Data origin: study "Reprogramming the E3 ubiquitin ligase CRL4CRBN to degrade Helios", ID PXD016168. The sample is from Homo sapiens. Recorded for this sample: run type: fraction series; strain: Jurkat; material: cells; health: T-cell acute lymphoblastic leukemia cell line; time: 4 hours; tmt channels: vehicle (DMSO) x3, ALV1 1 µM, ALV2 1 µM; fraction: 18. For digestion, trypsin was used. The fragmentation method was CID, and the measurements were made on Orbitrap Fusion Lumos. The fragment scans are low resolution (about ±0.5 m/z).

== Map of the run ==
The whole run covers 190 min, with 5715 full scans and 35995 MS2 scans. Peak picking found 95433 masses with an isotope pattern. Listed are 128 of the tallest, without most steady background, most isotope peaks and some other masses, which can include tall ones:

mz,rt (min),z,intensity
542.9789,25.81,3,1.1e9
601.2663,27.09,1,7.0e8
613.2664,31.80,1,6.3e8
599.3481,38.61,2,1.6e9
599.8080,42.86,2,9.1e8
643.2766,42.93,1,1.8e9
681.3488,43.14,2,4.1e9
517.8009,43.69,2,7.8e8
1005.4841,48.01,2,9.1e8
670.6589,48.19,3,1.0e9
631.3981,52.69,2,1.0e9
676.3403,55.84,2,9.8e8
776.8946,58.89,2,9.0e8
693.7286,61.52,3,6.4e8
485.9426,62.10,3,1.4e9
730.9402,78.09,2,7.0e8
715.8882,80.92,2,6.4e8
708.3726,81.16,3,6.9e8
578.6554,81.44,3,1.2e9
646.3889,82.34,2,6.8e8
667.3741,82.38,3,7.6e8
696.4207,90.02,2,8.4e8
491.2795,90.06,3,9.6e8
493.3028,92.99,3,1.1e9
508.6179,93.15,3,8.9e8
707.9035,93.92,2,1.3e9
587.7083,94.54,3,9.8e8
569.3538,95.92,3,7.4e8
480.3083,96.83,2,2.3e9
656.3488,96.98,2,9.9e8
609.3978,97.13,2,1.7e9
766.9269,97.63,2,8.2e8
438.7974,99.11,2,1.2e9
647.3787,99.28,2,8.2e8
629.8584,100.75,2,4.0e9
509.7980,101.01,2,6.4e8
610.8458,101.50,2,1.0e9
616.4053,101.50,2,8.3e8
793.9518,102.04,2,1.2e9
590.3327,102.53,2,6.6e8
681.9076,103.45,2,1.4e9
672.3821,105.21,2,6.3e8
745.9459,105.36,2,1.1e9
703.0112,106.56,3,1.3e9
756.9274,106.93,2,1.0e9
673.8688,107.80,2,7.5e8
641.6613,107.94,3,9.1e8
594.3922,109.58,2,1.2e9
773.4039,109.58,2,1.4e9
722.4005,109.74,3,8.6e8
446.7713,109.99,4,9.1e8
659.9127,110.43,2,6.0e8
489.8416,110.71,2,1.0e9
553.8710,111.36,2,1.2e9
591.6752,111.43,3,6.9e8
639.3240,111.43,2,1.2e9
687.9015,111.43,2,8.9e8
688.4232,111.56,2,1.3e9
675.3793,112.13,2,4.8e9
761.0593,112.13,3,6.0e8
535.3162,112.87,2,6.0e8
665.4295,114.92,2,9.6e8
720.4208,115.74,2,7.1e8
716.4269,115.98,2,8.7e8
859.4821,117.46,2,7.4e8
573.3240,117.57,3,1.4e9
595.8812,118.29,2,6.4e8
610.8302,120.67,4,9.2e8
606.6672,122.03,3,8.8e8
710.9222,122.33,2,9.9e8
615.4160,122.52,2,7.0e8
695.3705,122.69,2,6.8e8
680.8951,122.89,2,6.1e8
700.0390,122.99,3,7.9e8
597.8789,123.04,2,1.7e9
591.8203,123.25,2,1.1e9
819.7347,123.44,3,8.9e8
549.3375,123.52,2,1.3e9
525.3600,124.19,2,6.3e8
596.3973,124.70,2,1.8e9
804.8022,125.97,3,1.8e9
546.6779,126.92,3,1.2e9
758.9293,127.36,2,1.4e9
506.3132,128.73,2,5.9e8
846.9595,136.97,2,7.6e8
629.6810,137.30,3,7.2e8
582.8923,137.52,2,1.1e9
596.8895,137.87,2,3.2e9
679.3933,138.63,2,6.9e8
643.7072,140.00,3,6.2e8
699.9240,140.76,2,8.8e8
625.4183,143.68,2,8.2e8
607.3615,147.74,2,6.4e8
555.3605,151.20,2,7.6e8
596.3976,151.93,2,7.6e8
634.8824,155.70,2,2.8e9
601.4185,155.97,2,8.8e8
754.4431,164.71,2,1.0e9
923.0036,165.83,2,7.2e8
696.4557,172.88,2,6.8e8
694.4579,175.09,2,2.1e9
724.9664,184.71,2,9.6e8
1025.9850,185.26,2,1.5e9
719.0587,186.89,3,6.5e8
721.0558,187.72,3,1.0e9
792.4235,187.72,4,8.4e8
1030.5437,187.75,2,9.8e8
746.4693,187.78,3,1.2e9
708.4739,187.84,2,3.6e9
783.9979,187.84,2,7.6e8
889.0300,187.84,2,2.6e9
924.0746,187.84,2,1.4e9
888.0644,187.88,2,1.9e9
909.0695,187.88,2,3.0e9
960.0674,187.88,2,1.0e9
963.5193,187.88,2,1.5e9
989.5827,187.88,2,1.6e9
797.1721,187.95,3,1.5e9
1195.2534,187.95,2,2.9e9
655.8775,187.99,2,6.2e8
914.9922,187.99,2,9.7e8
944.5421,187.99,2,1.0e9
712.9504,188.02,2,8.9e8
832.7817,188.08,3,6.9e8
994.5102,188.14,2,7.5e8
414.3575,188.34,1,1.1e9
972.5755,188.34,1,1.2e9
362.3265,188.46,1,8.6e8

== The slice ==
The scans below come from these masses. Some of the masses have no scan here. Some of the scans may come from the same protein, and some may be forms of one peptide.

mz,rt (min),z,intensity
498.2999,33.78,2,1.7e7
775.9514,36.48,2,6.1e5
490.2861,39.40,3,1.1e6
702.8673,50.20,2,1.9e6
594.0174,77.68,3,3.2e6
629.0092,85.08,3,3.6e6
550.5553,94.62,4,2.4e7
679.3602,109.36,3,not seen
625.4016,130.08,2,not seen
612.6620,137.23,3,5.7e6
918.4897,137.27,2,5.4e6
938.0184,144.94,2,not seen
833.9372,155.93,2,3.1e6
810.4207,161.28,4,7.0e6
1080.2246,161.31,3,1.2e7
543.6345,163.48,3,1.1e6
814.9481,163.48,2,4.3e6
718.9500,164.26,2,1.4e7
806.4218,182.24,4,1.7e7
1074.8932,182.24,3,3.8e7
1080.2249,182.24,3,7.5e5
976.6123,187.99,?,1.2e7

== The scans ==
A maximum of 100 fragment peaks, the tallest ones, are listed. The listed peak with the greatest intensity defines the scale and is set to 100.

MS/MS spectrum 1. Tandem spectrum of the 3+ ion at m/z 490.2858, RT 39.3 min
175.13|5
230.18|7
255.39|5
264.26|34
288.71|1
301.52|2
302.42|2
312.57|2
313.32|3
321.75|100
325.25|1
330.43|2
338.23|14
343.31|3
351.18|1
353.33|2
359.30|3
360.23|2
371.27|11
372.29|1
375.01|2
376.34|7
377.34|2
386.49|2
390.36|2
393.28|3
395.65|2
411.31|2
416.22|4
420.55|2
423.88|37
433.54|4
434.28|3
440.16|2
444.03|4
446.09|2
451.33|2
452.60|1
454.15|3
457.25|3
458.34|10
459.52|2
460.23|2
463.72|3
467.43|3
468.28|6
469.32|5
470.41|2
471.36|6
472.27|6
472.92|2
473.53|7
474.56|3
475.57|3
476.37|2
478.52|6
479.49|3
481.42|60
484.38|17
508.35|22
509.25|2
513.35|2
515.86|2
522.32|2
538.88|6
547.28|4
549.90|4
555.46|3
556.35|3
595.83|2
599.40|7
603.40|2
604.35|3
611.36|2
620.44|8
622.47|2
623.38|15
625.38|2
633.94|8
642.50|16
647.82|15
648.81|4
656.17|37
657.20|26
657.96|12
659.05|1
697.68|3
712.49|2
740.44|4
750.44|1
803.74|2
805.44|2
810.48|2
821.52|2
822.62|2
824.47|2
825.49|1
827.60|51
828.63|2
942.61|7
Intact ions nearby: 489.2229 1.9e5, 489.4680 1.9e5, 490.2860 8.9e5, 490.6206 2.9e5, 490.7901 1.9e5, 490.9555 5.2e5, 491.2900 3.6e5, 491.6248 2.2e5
Likeliest peptide: [+229.1629]-LQQLDDRPVR (confidence 99%)
From: Centrosomal protein of 72 kDa (CEP72, Q9P209)
Assignments: {"y(5)(2+)": 321.75, "b(5)": 827.60, "y(4)(2+)": 264.26, "precursor-18(3+)": 484.38, "y(5)": 642.50, "b(9)(2+)": 647.82, "y(3)": 371.27, "b(6)": 942.61, "b(3)": 599.40, "b(2)": 471.36, "y(1)": 175.13, "b(7)(2+)": 549.90, "b(1)": 343.31, "b(5)+i": 828.63, "b(4)": 712.49, "y(3)-18": 353.33, "y(3)+i": 372.29}

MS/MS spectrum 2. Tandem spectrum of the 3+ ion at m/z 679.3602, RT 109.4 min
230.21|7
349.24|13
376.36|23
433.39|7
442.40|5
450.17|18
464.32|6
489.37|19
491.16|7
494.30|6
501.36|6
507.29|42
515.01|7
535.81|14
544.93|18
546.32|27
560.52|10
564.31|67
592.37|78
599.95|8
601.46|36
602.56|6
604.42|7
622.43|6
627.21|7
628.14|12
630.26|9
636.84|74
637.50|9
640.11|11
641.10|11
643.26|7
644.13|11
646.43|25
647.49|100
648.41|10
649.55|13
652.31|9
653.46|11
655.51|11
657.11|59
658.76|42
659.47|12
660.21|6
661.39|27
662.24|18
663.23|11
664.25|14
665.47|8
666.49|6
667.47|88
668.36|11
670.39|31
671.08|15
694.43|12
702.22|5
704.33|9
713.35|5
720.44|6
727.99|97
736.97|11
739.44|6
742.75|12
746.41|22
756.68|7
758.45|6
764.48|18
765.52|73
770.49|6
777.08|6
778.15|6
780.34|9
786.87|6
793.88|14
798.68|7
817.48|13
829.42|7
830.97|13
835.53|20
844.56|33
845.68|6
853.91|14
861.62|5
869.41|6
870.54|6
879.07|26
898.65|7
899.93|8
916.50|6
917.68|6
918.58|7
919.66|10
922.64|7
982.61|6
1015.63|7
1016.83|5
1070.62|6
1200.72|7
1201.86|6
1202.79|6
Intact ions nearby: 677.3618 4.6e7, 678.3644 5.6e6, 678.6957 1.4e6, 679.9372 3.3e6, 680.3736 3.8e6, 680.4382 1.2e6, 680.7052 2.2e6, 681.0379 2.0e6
Likeliest peptide: [+229.1629]-NM[+15.9949]PGLSAATLASLGGTSSR (confidence 99%)
From: Leucine-rich repeat flightless-interacting protein 1 (LRRFIP1, Q32MZ4)
Assignments: {"b(13)-18(2+)": 727.99, "b(10)-18(2+)": 592.37, "b(11)(2+)": 636.84, "b(14)(2+)": 765.52, "y(6)": 564.31, "y(5)": 507.29, "b(10)(2+)": 601.46, "b(16)(2+)": 844.56, "y(6)-18": 546.32, "b(17)-18(2+)": 879.07, "y(8)-18": 746.41, "y(9)": 835.53, "y(5)-18": 489.37, "b(9)(2+)": 544.93, "y(8)": 764.48, "y(4)": 450.17, "b(15)(2+)": 793.88, "b(9)-18(2+)": 535.81, "y(3)": 349.24, "a(6) or y(9)-18": 817.48, "y(7)-18": 659.47, "b(13)(2+)": 736.97, "y(14)(2+)": 640.11, "b(2)": 491.16, "b(9)-18": 1070.62, "b(5)": 758.45, "b(7)": 916.50}

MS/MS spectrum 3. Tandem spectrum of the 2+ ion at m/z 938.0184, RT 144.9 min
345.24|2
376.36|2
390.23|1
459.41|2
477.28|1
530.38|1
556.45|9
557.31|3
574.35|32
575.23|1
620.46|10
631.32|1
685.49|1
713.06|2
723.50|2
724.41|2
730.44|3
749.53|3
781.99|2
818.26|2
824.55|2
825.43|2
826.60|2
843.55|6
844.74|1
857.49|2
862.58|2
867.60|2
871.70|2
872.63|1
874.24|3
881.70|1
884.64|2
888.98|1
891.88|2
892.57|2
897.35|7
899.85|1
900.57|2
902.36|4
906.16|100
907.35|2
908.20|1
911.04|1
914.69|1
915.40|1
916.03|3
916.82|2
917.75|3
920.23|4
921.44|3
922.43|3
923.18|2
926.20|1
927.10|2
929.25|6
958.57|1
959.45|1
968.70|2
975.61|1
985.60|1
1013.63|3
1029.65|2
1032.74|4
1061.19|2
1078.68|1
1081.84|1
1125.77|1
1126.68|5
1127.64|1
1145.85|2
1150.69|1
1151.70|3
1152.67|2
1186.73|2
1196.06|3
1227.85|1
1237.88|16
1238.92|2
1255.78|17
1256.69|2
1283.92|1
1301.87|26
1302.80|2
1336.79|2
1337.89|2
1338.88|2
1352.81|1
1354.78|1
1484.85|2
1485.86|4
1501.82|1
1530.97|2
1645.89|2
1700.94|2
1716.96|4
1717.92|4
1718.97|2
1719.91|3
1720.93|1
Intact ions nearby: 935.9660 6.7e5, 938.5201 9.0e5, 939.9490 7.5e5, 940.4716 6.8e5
Likeliest peptide: [+229.1629]-DNN[+0.9840]GVIGLLEPM[+15.9949]K[+229.1629] (confidence 98%)
From: Regulator of chromosome condensation (RCC1, P18754)
Assignments: {"b(3)": 574.35, "y(10)": 1301.87, "b(10)": 1255.78, "b(10)-18": 1237.88, "y(3)": 620.46, "b(3)-18": 556.45, "b(6)": 843.55, "precursor-18(2+)": 929.25, "b(9)": 1126.68, "y(7)": 1032.74, "y(4)": 749.53, "b(5)": 730.44, "b(8)": 1013.63, "y(8)": 1145.85, "y(10)+i": 1302.80, "b(10)-18+i": 1238.92, "b(7)": 900.57, "y(5)": 862.58, "b(2)": 459.41, "y(1)": 376.36, "b(10)+i": 1256.69, "b(3)+i": 575.23, "b(9)+i": 1127.64, "b(6)+i": 844.74}

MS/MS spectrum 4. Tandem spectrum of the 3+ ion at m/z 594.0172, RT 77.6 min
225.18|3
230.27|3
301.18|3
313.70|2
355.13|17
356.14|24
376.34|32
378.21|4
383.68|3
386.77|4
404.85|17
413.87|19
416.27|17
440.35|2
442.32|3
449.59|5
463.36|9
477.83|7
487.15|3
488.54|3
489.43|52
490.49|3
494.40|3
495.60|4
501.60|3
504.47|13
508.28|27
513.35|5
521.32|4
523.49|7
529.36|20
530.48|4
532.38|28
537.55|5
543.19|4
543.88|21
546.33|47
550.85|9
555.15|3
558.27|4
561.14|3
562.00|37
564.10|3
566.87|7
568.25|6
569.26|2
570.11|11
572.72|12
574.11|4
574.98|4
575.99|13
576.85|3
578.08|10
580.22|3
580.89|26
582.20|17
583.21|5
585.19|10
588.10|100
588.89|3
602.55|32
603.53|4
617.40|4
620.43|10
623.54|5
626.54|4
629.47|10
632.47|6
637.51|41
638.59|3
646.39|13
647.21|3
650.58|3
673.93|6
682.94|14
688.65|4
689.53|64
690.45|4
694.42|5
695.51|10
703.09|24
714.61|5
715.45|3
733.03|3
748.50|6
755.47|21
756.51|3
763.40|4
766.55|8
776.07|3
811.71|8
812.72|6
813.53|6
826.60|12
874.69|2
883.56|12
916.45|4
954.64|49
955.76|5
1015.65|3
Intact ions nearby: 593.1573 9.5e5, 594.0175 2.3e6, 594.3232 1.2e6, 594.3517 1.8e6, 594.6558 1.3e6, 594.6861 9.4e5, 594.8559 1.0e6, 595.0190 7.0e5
Likeliest peptide: [+229.1629]-ADLPEQAHSIIK[+229.1629] (confidence 99%)
From: Apoptotic protease-activating factor 1 (APAF1, O14727)
Assignments: {"precursor-18(3+)": 588.10, "y(4)": 689.53, "y(2)": 489.43, "b(7)": 954.64, "b(8)(2+)": 546.33, "b(10)-18(2+)": 637.51, "y(1)": 376.34, "y(3)": 602.55, "b(9)-18(2+)": 580.89, "b(11)(2+)": 703.09, "b(5)": 755.47, "b(3)": 529.36, "y(5)(2+)": 413.87, "b(2)": 416.27, "y(10)(2+)": 682.94, "y(7)-18(2+)": 504.47, "b(10)(2+)": 646.39, "y(5)": 826.60, "b(6)": 883.56, "y(8)(2+)": 578.08, "y(7)(2+)": 513.35, "b(7)+i": 955.76, "y(4)+i": 690.45, "b(3)+i": 530.48, "y(3)+i": 603.53, "y(2)+i": 490.49, "b(5)+i": 756.51, "b(1)": 301.18}

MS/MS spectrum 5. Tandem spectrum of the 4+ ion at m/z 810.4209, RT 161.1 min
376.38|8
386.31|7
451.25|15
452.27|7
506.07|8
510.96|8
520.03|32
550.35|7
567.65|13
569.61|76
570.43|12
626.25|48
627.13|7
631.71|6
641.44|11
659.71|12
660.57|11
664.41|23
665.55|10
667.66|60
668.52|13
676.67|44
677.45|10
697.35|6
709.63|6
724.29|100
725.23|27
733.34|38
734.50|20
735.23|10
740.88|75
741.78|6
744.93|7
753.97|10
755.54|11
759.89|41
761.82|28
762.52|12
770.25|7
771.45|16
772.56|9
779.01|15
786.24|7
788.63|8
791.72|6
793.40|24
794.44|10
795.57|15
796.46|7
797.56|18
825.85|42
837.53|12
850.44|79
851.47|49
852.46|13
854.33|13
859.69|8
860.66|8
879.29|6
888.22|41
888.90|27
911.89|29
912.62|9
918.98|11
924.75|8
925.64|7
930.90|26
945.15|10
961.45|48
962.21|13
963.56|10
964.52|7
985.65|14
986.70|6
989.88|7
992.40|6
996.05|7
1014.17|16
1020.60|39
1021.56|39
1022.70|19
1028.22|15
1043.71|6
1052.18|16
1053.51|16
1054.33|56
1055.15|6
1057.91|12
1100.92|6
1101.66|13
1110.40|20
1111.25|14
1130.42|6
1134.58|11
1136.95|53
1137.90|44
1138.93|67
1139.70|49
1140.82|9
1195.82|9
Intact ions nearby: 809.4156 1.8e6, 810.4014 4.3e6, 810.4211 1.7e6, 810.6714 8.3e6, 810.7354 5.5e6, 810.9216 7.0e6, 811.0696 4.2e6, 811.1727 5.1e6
Likeliest peptide: [+229.1629]-SHSTEPGLVLTLGQGDVGQLGLGENVM[+15.9949]ER (confidence 99%)
From: Regulator of chromosome condensation (RCC1, P18754)
Assignments: {"y(7)": 850.44, "b(9)(2+)": 569.61, "b(21)(2+)": 1138.93, "y(7)+i": 851.47, "b(10)(2+)": 626.25, "b(17)(2+)": 961.45, "b(11)(2+)": 676.67, "b(14)(2+)": 825.85, "y(17)(2+)": 888.22, "y(9)": 1020.60, "b(12)(2+)": 733.34, "b(8)(2+)": 520.03, "b(16)(2+)": 911.89, "b(13)(2+)": 761.82, "y(6)": 793.40, "y(5)": 664.41, "b(20)(2+)": 1110.40, "b(5)": 771.45, "y(3)": 451.25, "y(15)(2+)": 795.57, "b(15)(2+)": 854.33, "y(5)+i": 665.55, "y(6)+i": 794.44, "y(8)": 963.56, "b(5)+i": 772.56, "y(16)(2+)": 859.69, "y(8)+i": 964.52, "y(4)": 550.35, "b(5)(2+)": 386.31, "b(18)(2+)": 989.88, "y(13)(2+)": 709.63}

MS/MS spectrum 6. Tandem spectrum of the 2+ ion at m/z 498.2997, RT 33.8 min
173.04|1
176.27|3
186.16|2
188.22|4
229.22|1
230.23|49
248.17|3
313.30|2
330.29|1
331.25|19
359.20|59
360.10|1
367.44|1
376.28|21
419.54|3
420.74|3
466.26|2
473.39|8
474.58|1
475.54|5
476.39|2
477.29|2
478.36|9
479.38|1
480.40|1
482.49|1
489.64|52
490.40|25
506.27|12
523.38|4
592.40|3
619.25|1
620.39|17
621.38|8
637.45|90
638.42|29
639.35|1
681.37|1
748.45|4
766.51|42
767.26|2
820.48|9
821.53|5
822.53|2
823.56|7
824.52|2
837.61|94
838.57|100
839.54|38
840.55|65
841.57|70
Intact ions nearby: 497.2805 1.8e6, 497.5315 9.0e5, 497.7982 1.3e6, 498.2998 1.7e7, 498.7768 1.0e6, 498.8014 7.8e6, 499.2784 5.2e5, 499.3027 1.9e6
Likeliest peptide: no confident match

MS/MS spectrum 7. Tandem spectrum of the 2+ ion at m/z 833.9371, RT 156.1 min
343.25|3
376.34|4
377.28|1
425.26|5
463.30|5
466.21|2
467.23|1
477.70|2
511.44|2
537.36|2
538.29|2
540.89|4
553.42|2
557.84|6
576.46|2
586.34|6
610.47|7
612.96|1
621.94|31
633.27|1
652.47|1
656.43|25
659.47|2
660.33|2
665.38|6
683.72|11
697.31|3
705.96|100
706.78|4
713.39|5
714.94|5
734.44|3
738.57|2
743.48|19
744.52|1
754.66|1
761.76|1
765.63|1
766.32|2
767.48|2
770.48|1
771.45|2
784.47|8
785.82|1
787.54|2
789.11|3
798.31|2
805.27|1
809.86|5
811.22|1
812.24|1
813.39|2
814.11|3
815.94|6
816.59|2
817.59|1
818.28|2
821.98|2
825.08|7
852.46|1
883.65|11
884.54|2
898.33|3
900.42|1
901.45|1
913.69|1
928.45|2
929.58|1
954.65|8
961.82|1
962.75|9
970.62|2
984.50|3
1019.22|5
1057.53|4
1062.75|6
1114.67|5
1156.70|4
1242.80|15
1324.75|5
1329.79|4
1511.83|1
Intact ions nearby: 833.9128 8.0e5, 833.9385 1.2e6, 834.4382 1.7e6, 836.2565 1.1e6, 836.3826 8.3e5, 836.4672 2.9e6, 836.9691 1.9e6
Likeliest peptide: [+229.1629]-LPAVSSVAC[+57.0215]GASVGY (confidence 99%)
From: Regulator of chromosome condensation (RCC1, P18754)
Assignments: {"b(11)": 1242.80, "b(7)": 883.65, "b(8)": 954.65, "y(8)": 784.47, "b(4)": 610.47, "precursor-18(2+)": 825.08, "y(14)": 1324.75, "y(7)": 713.39, "b(9)": 1114.67, "y(4)": 425.26, "b(12)": 1329.79, "y(12)": 1156.70, "y(11)": 1057.53, "b(1)": 343.25, "y(6)": 553.42, "b(3)": 511.44, "b(7)+i": 884.54}

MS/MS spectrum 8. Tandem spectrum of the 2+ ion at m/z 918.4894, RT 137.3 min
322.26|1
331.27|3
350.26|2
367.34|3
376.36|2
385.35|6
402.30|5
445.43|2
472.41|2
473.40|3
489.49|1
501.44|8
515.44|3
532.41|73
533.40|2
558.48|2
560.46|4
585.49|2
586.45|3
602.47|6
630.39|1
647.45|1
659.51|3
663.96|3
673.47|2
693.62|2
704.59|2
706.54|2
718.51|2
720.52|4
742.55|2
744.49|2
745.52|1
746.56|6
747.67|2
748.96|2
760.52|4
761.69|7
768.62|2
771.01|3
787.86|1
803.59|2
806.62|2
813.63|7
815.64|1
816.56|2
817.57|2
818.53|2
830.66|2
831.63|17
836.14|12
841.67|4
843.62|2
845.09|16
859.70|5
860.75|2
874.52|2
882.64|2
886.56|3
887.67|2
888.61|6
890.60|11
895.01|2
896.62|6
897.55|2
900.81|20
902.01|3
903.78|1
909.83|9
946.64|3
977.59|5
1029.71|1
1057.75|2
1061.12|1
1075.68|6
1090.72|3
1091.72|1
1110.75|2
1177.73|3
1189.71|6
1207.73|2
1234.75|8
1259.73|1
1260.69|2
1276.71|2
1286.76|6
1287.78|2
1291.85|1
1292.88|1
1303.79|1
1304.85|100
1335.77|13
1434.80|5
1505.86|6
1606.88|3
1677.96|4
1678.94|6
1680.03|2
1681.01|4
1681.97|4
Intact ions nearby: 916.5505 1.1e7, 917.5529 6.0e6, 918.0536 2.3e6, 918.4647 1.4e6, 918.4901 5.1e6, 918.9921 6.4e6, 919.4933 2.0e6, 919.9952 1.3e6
Likeliest peptide: [+229.1629]-TAVTGSLSENDPLRF (confidence 99%)
From: Neuroguidin (NGDN, Q8NEJ9)
Assignments: {"b(11)": 1304.85, "y(4)": 532.41, "a(7)": 831.63, "y(12)": 1335.77, "b(14)(2+)": 836.14, "y(7)": 890.60, "precursor-18(2+)": 909.83, "b(3)": 501.44, "y(11)": 1234.75, "b(6)": 746.56, "b(11)-18": 1286.76, "b(2)-17": 385.35, "b(10)": 1189.71, "b(9)": 1075.68, "y(14)": 1505.86, "b(4)": 602.47, "b(7)": 859.70, "y(13)": 1434.80, "b(2)": 402.30, "y(8)": 977.59, "b(7)-18": 841.67, "y(4)-17": 515.44, "a(3)": 473.40, "b(5)": 659.51, "y(9)": 1090.72, "y(10)": 1177.73, "b(8)": 946.64, "b(1)": 331.27, "a(11)": 1276.71, "y(4)+i": 533.40, "b(6)+i": 747.67, "b(7)+i": 860.75, "y(5)": 647.45, "y(2)": 322.26, "y(9)+i": 1091.72}

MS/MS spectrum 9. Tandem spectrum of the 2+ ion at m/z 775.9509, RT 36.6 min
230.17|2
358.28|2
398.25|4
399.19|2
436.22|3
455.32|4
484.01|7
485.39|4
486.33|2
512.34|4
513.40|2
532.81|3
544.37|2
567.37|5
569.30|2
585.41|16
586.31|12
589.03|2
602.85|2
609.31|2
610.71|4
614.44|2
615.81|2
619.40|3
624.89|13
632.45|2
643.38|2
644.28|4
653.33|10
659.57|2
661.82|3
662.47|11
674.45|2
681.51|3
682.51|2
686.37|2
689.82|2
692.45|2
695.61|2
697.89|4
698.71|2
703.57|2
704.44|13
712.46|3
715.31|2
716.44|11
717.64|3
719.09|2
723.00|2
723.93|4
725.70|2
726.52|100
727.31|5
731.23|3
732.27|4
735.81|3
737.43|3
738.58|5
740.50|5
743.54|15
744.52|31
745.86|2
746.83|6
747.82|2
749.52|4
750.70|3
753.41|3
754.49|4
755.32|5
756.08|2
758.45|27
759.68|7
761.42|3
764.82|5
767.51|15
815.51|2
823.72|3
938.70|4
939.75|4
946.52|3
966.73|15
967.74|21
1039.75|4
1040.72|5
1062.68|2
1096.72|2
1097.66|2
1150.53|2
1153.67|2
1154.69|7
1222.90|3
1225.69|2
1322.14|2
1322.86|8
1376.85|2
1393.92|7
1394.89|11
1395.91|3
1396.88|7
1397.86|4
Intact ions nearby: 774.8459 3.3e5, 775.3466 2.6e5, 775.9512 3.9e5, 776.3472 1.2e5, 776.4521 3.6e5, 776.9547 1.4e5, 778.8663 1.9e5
Likeliest peptide: no reliable match

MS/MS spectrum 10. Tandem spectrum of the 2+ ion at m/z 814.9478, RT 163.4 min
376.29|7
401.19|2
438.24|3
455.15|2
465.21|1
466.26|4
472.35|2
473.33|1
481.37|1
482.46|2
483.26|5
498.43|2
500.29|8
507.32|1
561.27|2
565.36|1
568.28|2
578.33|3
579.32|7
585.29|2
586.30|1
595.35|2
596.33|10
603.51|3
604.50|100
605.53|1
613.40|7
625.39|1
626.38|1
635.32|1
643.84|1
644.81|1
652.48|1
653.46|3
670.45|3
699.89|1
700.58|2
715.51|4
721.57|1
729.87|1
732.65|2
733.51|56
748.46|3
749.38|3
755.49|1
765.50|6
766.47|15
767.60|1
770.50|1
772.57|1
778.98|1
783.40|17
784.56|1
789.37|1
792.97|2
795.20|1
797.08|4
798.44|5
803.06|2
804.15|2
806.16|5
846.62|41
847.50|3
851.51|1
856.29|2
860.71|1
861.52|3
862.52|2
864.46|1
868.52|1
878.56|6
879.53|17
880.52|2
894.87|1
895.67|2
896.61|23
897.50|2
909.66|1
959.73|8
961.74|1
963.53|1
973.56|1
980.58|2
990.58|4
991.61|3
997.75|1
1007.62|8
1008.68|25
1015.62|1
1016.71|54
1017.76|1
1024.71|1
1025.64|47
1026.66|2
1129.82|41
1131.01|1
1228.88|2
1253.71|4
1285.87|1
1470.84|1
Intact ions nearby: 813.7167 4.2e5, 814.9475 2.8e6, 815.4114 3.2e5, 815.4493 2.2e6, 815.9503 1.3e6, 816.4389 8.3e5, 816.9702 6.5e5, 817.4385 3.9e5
Likeliest peptide: DNNGVIGLLEPMK[+229.1629] (confidence 99%)
From: Regulator of chromosome condensation (RCC1, P18754)
Assignments: {"y(3)": 604.50, "y(4)": 733.51, "y(7)": 1016.71, "b(10)": 1025.64, "y(5)": 846.62, "y(8)": 1129.82, "b(10)-17": 1008.68, "b(9)": 896.61, "b(8)": 783.40, "b(9)-17": 879.53, "b(8)-17": 766.47, "b(6)-17": 596.33, "y(6)": 959.73, "b(10)-18": 1007.62, "b(5)": 500.29, "b(6)": 613.40, "y(1)": 376.29, "b(8)-18": 765.50, "b(9)-18": 878.56, "precursor-18(2+)": 806.16, "b(5)-17": 483.26, "b(12)": 1253.71, "y(4)-18": 715.51, "y(5)+i": 847.50, "b(7)-17": 653.46, "b(7)": 670.45, "b(10)+i": 1026.66, "y(11)(2+)": 700.58, "b(9)-17+i": 880.52, "b(9)+i": 897.50, "b(8)-17+i": 767.60, "y(7)+i": 1017.76, "b(8)+i": 784.56, "y(3)+i": 605.53, "y(8)+i": 1131.01}

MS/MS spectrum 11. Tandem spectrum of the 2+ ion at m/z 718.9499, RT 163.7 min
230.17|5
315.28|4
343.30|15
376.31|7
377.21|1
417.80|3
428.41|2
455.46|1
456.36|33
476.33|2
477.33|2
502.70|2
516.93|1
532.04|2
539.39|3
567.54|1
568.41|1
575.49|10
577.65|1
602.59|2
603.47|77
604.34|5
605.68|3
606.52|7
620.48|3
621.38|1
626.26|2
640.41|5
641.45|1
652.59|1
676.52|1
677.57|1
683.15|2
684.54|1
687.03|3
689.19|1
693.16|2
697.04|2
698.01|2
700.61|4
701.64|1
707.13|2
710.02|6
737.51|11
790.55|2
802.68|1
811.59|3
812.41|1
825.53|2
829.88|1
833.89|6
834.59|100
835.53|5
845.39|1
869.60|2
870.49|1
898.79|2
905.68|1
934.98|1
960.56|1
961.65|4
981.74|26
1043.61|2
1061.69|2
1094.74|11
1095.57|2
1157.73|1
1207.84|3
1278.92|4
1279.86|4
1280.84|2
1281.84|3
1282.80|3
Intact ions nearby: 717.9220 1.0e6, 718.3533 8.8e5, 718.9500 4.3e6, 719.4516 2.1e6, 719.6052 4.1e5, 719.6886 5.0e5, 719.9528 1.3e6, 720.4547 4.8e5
Likeliest peptide: [+229.1629]-LLFPPTYK[+229.1629] (confidence 99%)
From: Inositol polyphosphate 5-phosphatase K (INPP5K, Q9BT40)
Assignments: {"y(5)": 834.59, "b(3)": 603.47, "b(2)": 456.36, "y(6)": 981.74, "b(1)": 343.30, "y(7)": 1094.74, "y(4)": 737.51, "a(3)": 575.49, "y(1)": 376.31, "precursor-18(2+)": 710.02, "y(3)": 640.41, "y(5)+i": 835.53, "b(3)+i": 604.34, "a(1)": 315.28, "b(4)": 700.61, "y(5)(2+)": 417.80, "y(2)": 539.39, "a(2)": 428.41, "y(7)+i": 1095.57, "y(3)+i": 641.45, "b(4)+i": 701.64, "y(1)+i": 377.21}

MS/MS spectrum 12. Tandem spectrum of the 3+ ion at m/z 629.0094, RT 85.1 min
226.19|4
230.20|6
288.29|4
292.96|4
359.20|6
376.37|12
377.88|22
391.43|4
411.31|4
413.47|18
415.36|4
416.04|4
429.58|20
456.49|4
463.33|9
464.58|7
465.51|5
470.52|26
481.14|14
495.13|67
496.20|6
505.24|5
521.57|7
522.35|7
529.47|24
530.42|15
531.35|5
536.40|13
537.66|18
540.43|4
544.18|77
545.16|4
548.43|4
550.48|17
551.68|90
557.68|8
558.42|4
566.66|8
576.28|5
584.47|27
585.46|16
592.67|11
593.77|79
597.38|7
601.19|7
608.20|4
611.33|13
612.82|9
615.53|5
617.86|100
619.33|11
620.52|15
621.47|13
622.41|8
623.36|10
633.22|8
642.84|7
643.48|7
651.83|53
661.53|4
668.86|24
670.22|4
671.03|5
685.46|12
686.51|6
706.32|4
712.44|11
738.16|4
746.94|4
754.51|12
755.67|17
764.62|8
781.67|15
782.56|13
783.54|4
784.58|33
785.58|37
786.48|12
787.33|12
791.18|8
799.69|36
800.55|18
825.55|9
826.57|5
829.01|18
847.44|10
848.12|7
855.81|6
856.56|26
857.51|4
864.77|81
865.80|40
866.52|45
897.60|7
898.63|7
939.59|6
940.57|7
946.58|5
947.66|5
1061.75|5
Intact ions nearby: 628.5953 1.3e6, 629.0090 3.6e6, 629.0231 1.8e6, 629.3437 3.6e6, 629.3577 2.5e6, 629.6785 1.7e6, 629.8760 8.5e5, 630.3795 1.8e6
Likeliest peptide: [+229.1629]-VAEPQANFNTPQALR (confidence 99%)
From: YY1-associated protein 1 (YY1AP1, Q9H869)
Assignments: {"b(8)(2+)": 544.18, "b(10)(2+)": 651.83, "b(13)(2+) or y(7)": 799.69, "y(5)": 584.47, "b(3)": 529.47, "y(6)": 685.46, "b(5)": 754.51, "precursor-18(3+)": 623.36, "b(6)": 825.55, "y(10)(2+)": 566.66, "b(7)": 939.59, "y(6)+i": 686.51, "b(6)+i": 826.57, "y(8)": 946.58, "y(2)": 288.29}

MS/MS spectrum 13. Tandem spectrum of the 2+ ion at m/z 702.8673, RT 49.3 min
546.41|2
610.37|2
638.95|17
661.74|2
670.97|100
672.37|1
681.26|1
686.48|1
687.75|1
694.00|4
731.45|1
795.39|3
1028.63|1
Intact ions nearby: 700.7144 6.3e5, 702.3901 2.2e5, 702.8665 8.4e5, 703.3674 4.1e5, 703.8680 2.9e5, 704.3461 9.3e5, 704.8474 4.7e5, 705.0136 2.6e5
Likeliest peptide: [+229.1629]-M[+15.9949]VGFDM[+15.9949]SK[+229.1629] (confidence 90%)
From: Sterol carrier protein 2 (SCP2, P22307)
Assignments: {"precursor-18(2+)": 694.00, "b(5)": 795.39, "y(3)": 610.37}

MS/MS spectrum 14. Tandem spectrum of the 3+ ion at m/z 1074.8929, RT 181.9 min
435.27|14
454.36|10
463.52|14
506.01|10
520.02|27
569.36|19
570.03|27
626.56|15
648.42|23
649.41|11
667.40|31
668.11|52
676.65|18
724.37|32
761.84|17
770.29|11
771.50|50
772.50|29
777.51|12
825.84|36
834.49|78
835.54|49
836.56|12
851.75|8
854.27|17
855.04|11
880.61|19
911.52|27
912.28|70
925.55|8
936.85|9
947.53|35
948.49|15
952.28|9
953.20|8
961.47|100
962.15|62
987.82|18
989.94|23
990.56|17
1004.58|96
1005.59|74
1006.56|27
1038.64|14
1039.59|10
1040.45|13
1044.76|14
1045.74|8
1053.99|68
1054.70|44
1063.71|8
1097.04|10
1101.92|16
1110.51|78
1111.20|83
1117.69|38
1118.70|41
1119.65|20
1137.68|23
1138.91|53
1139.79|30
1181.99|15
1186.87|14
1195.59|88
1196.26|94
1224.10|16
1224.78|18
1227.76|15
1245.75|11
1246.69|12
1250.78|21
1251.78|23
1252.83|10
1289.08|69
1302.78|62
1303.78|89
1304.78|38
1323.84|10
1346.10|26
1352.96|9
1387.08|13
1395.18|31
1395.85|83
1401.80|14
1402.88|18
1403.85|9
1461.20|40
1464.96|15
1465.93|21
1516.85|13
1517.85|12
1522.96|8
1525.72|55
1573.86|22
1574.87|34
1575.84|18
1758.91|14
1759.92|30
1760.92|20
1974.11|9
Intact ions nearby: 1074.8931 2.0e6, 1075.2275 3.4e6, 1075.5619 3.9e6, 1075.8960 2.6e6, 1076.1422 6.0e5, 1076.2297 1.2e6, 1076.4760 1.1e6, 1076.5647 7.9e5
Relative to scan 5, the neutral mass is about 16.00 Da lighter. Shared peaks include scan 5's b(11)(2+), b(14)(2+), b(15)(2+), b(16)(2+), b(17)(2+), b(18)(2+), b(20)(2+) and b(21)(2+). Moved by the same mass: that scan's y(3) to 435.27, y(5) to 648.42, y(6) to 777.51, y(7) to 834.49, y(8) to 947.53.
Likeliest peptide: [+229.1629]-SHSTEPGLVLTLGQGDVGQLGLGENVMER (confidence 99%)
From: Regulator of chromosome condensation (RCC1, P18754)
Assignments: {"b(17)(2+)": 961.47, "y(9)": 1004.58, "b(22)(2+)": 1195.59, "y(7)": 834.49, "b(20)(2+)": 1110.51, "y(9)+i": 1005.59, "b(19)(2+)": 1053.99, "y(12)": 1302.78, "b(21)(2+)": 1138.91, "b(5)": 771.50, "y(7)+i": 835.54, "y(10)": 1117.69, "b(14)(2+)": 825.84, "y(8)": 947.53, "b(26)(2+)": 1395.18, "b(5)+i": 772.50, "b(16)(2+)": 911.52, "b(8)(2+)": 520.02, "y(5)": 648.42, "b(9)": 1137.68, "b(18)(2+)": 989.94, "y(15)": 1573.86, "b(10)": 1250.78, "b(9)(2+)": 569.36, "b(11)(2+)": 676.65, "b(15)(2+)": 854.27, "b(23)(2+)": 1224.10, "y(8)+i": 948.49, "y(11)-18": 1227.76, "b(12)": 1464.96, "y(3)": 435.27, "y(13)": 1401.80, "b(8)": 1038.64, "b(7)(2+)": 463.52, "y(17)": 1758.91, "b(19)-18(2+)": 1044.76, "y(14)": 1516.85, "y(6)": 777.51, "y(14)+i": 1517.85, "y(5)+i": 649.41, "y(11)": 1245.75, "a(11)": 1323.84, "b(2)": 454.36, "b(8)+i": 1039.59, "b(17)-18(2+)": 952.28, "y(18)(2+)": 936.85, "y(16)(2+)": 851.75, "b(7)": 925.55}

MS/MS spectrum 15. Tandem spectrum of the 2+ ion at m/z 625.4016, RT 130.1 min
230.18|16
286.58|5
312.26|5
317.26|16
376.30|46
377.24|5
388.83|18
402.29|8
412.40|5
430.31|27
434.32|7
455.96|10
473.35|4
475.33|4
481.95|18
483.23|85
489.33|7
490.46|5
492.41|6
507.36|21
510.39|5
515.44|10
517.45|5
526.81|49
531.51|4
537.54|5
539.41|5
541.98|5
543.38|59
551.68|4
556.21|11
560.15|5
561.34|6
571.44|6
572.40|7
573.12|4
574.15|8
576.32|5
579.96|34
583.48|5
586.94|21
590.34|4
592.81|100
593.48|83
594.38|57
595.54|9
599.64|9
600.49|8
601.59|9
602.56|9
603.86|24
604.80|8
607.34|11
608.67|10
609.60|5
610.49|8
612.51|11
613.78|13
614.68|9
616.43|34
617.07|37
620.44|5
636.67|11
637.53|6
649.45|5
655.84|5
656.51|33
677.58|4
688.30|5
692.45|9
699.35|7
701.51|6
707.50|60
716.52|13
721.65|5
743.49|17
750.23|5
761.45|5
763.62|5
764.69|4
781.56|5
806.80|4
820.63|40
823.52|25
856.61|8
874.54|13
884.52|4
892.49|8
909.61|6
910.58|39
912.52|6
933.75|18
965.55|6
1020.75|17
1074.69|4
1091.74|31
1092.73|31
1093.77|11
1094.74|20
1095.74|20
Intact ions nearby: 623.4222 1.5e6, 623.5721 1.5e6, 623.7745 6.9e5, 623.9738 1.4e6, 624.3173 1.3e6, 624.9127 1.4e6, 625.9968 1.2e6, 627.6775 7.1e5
Likeliest peptide: [+229.1629]-SLLLSMK[+229.1629] (confidence 99%)
From: Centrosomal protein of 72 kDa (CEP72, Q9P209)
Assignments: {"y(4)": 707.50, "b(3)": 543.38, "y(1)": 376.30, "y(5)": 820.63, "precursor-18(2+)": 616.43, "b(4)": 656.51, "b(2)": 430.31, "y(2)": 507.36, "y(6)": 933.75, "b(5)": 743.49, "b(1)": 317.26, "b(6)": 874.54, "a(3)": 515.44, "b(6)-18": 856.61, "a(2)": 402.29, "y(2)-18": 489.33, "y(1)+i": 377.24, "b(2)-18": 412.40}

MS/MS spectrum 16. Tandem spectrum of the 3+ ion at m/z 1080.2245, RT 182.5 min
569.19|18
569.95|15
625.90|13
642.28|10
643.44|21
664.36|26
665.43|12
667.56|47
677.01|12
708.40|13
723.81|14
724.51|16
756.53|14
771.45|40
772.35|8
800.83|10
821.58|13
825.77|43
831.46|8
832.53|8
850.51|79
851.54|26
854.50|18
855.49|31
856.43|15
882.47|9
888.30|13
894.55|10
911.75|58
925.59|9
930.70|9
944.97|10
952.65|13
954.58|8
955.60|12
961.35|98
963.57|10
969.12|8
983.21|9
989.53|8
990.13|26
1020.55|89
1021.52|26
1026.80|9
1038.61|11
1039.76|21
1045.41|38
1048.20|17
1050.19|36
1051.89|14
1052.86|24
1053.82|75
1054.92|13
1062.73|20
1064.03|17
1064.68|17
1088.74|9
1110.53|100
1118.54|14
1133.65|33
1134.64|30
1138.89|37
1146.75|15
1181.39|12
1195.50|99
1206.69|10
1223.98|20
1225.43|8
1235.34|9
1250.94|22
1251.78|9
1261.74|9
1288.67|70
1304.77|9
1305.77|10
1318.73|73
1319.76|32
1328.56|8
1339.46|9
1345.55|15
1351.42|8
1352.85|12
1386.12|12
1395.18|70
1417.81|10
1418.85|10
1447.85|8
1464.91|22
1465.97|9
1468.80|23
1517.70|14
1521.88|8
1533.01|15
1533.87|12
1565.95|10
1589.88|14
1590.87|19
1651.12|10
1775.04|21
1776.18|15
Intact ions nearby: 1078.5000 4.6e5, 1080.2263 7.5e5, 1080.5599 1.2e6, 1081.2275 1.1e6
Same neutral mass as scan 5, at another charge, but 21 min later. Recurring here: scan 5's b(18)(2+), b(20)(2+), b(21)(2+), y(5), y(7), y(8), y(9) and y(17)(2+).
Likeliest peptide: [+229.1629]-SHSTEPGLVLTLGQGDVGQLGLGENVM[+15.9949]ER (confidence 99%)
From: Regulator of chromosome condensation (RCC1, P18754)
Assignments: {"b(20)(2+)": 1110.53, "b(22)(2+)": 1195.50, "b(17)(2+)": 961.35, "y(9)": 1020.55, "y(7)": 850.51, "b(19)(2+)": 1053.82, "y(12)": 1318.73, "b(24)(2+)": 1288.67, "b(26)(2+)": 1395.18, "b(16)(2+)": 911.75, "b(14)(2+)": 825.77, "b(5)": 771.45, "b(21)(2+)": 1138.89, "y(10)": 1133.65, "y(12)+i": 1319.76, "y(5)": 664.36, "y(9)+i": 1021.52, "y(7)+i": 851.54, "b(12)": 1464.91, "y(17)": 1775.04, "b(23)(2+)": 1223.98, "b(25)(2+)": 1345.55, "b(28)(2+)": 1533.01, "y(17)+i": 1776.18, "y(20)(2+)": 1051.89, "y(15)": 1589.88, "y(17)(2+)": 888.30, "b(10)(2+)": 625.90, "y(5)+i": 665.43, "b(8)": 1038.61, "y(8)": 963.57, "y(13)": 1417.81, "y(13)+i": 1418.85, "y(11)": 1261.74, "b(12)+i": 1465.97, "b(7)": 925.59, "b(5)+i": 772.35, "b(13)": 1521.88, "b(18)(2+)": 989.53, "b(12)-17": 1447.85}

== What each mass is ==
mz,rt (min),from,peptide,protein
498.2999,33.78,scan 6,unknown,-
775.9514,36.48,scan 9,unknown,-
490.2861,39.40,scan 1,[+229.1629]-LQQLDDRPVR,CEP72
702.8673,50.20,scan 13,[+229.1629]-M[+15.9949]VGFDM[+15.9949]SK[+229.1629],SCP2
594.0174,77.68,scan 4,[+229.1629]-ADLPEQAHSIIK[+229.1629],APAF1
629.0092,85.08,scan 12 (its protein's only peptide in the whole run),[+229.1629]-VAEPQANFNTPQALR,YY1AP1 (rests on one peptide)
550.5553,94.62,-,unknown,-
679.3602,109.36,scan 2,[+229.1629]-NM[+15.9949]PGLSAATLASLGGTSSR,LRRFIP1
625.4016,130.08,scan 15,[+229.1629]-SLLLSMK[+229.1629],CEP72
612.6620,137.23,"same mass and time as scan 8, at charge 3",[+229.1629]-TAVTGSLSENDPLRF,NGDN
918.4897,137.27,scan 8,[+229.1629]-TAVTGSLSENDPLRF,NGDN
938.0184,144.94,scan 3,[+229.1629]-DNN[+0.9840]GVIGLLEPM[+15.9949]K[+229.1629],RCC1
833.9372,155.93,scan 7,[+229.1629]-LPAVSSVAC[+57.0215]GASVGY,RCC1
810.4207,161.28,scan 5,[+229.1629]-SHSTEPGLVLTLGQGDVGQLGLGENVM[+15.9949]ER,RCC1
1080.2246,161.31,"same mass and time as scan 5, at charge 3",[+229.1629]-SHSTEPGLVLTLGQGDVGQLGLGENVM[+15.9949]ER,RCC1
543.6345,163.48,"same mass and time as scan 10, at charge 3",DNNGVIGLLEPMK[+229.1629],RCC1
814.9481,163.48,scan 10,DNNGVIGLLEPMK[+229.1629],RCC1
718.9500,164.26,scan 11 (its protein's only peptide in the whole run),[+229.1629]-LLFPPTYK[+229.1629],INPP5K (rests on one peptide)
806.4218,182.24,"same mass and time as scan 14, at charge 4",[+229.1629]-SHSTEPGLVLTLGQGDVGQLGLGENVMER,RCC1
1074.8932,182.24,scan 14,[+229.1629]-SHSTEPGLVLTLGQGDVGQLGLGENVMER,RCC1
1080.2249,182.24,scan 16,[+229.1629]-SHSTEPGLVLTLGQGDVGQLGLGENVM[+15.9949]ER,RCC1
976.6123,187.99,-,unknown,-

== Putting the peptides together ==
- Scans 1 and 15: 2 peptides of Centrosomal protein of 72 kDa (CEP72, Q9P209). These scans cover residues 131-140 and 532-538 of its 647 residues.
- Scans 3, 5, 7, 10, 14 and 16: 3 peptides of Regulator of chromosome condensation (RCC1, P18754). These scans cover residues 29-57, 148-160 and 344-358 of its 421 residues.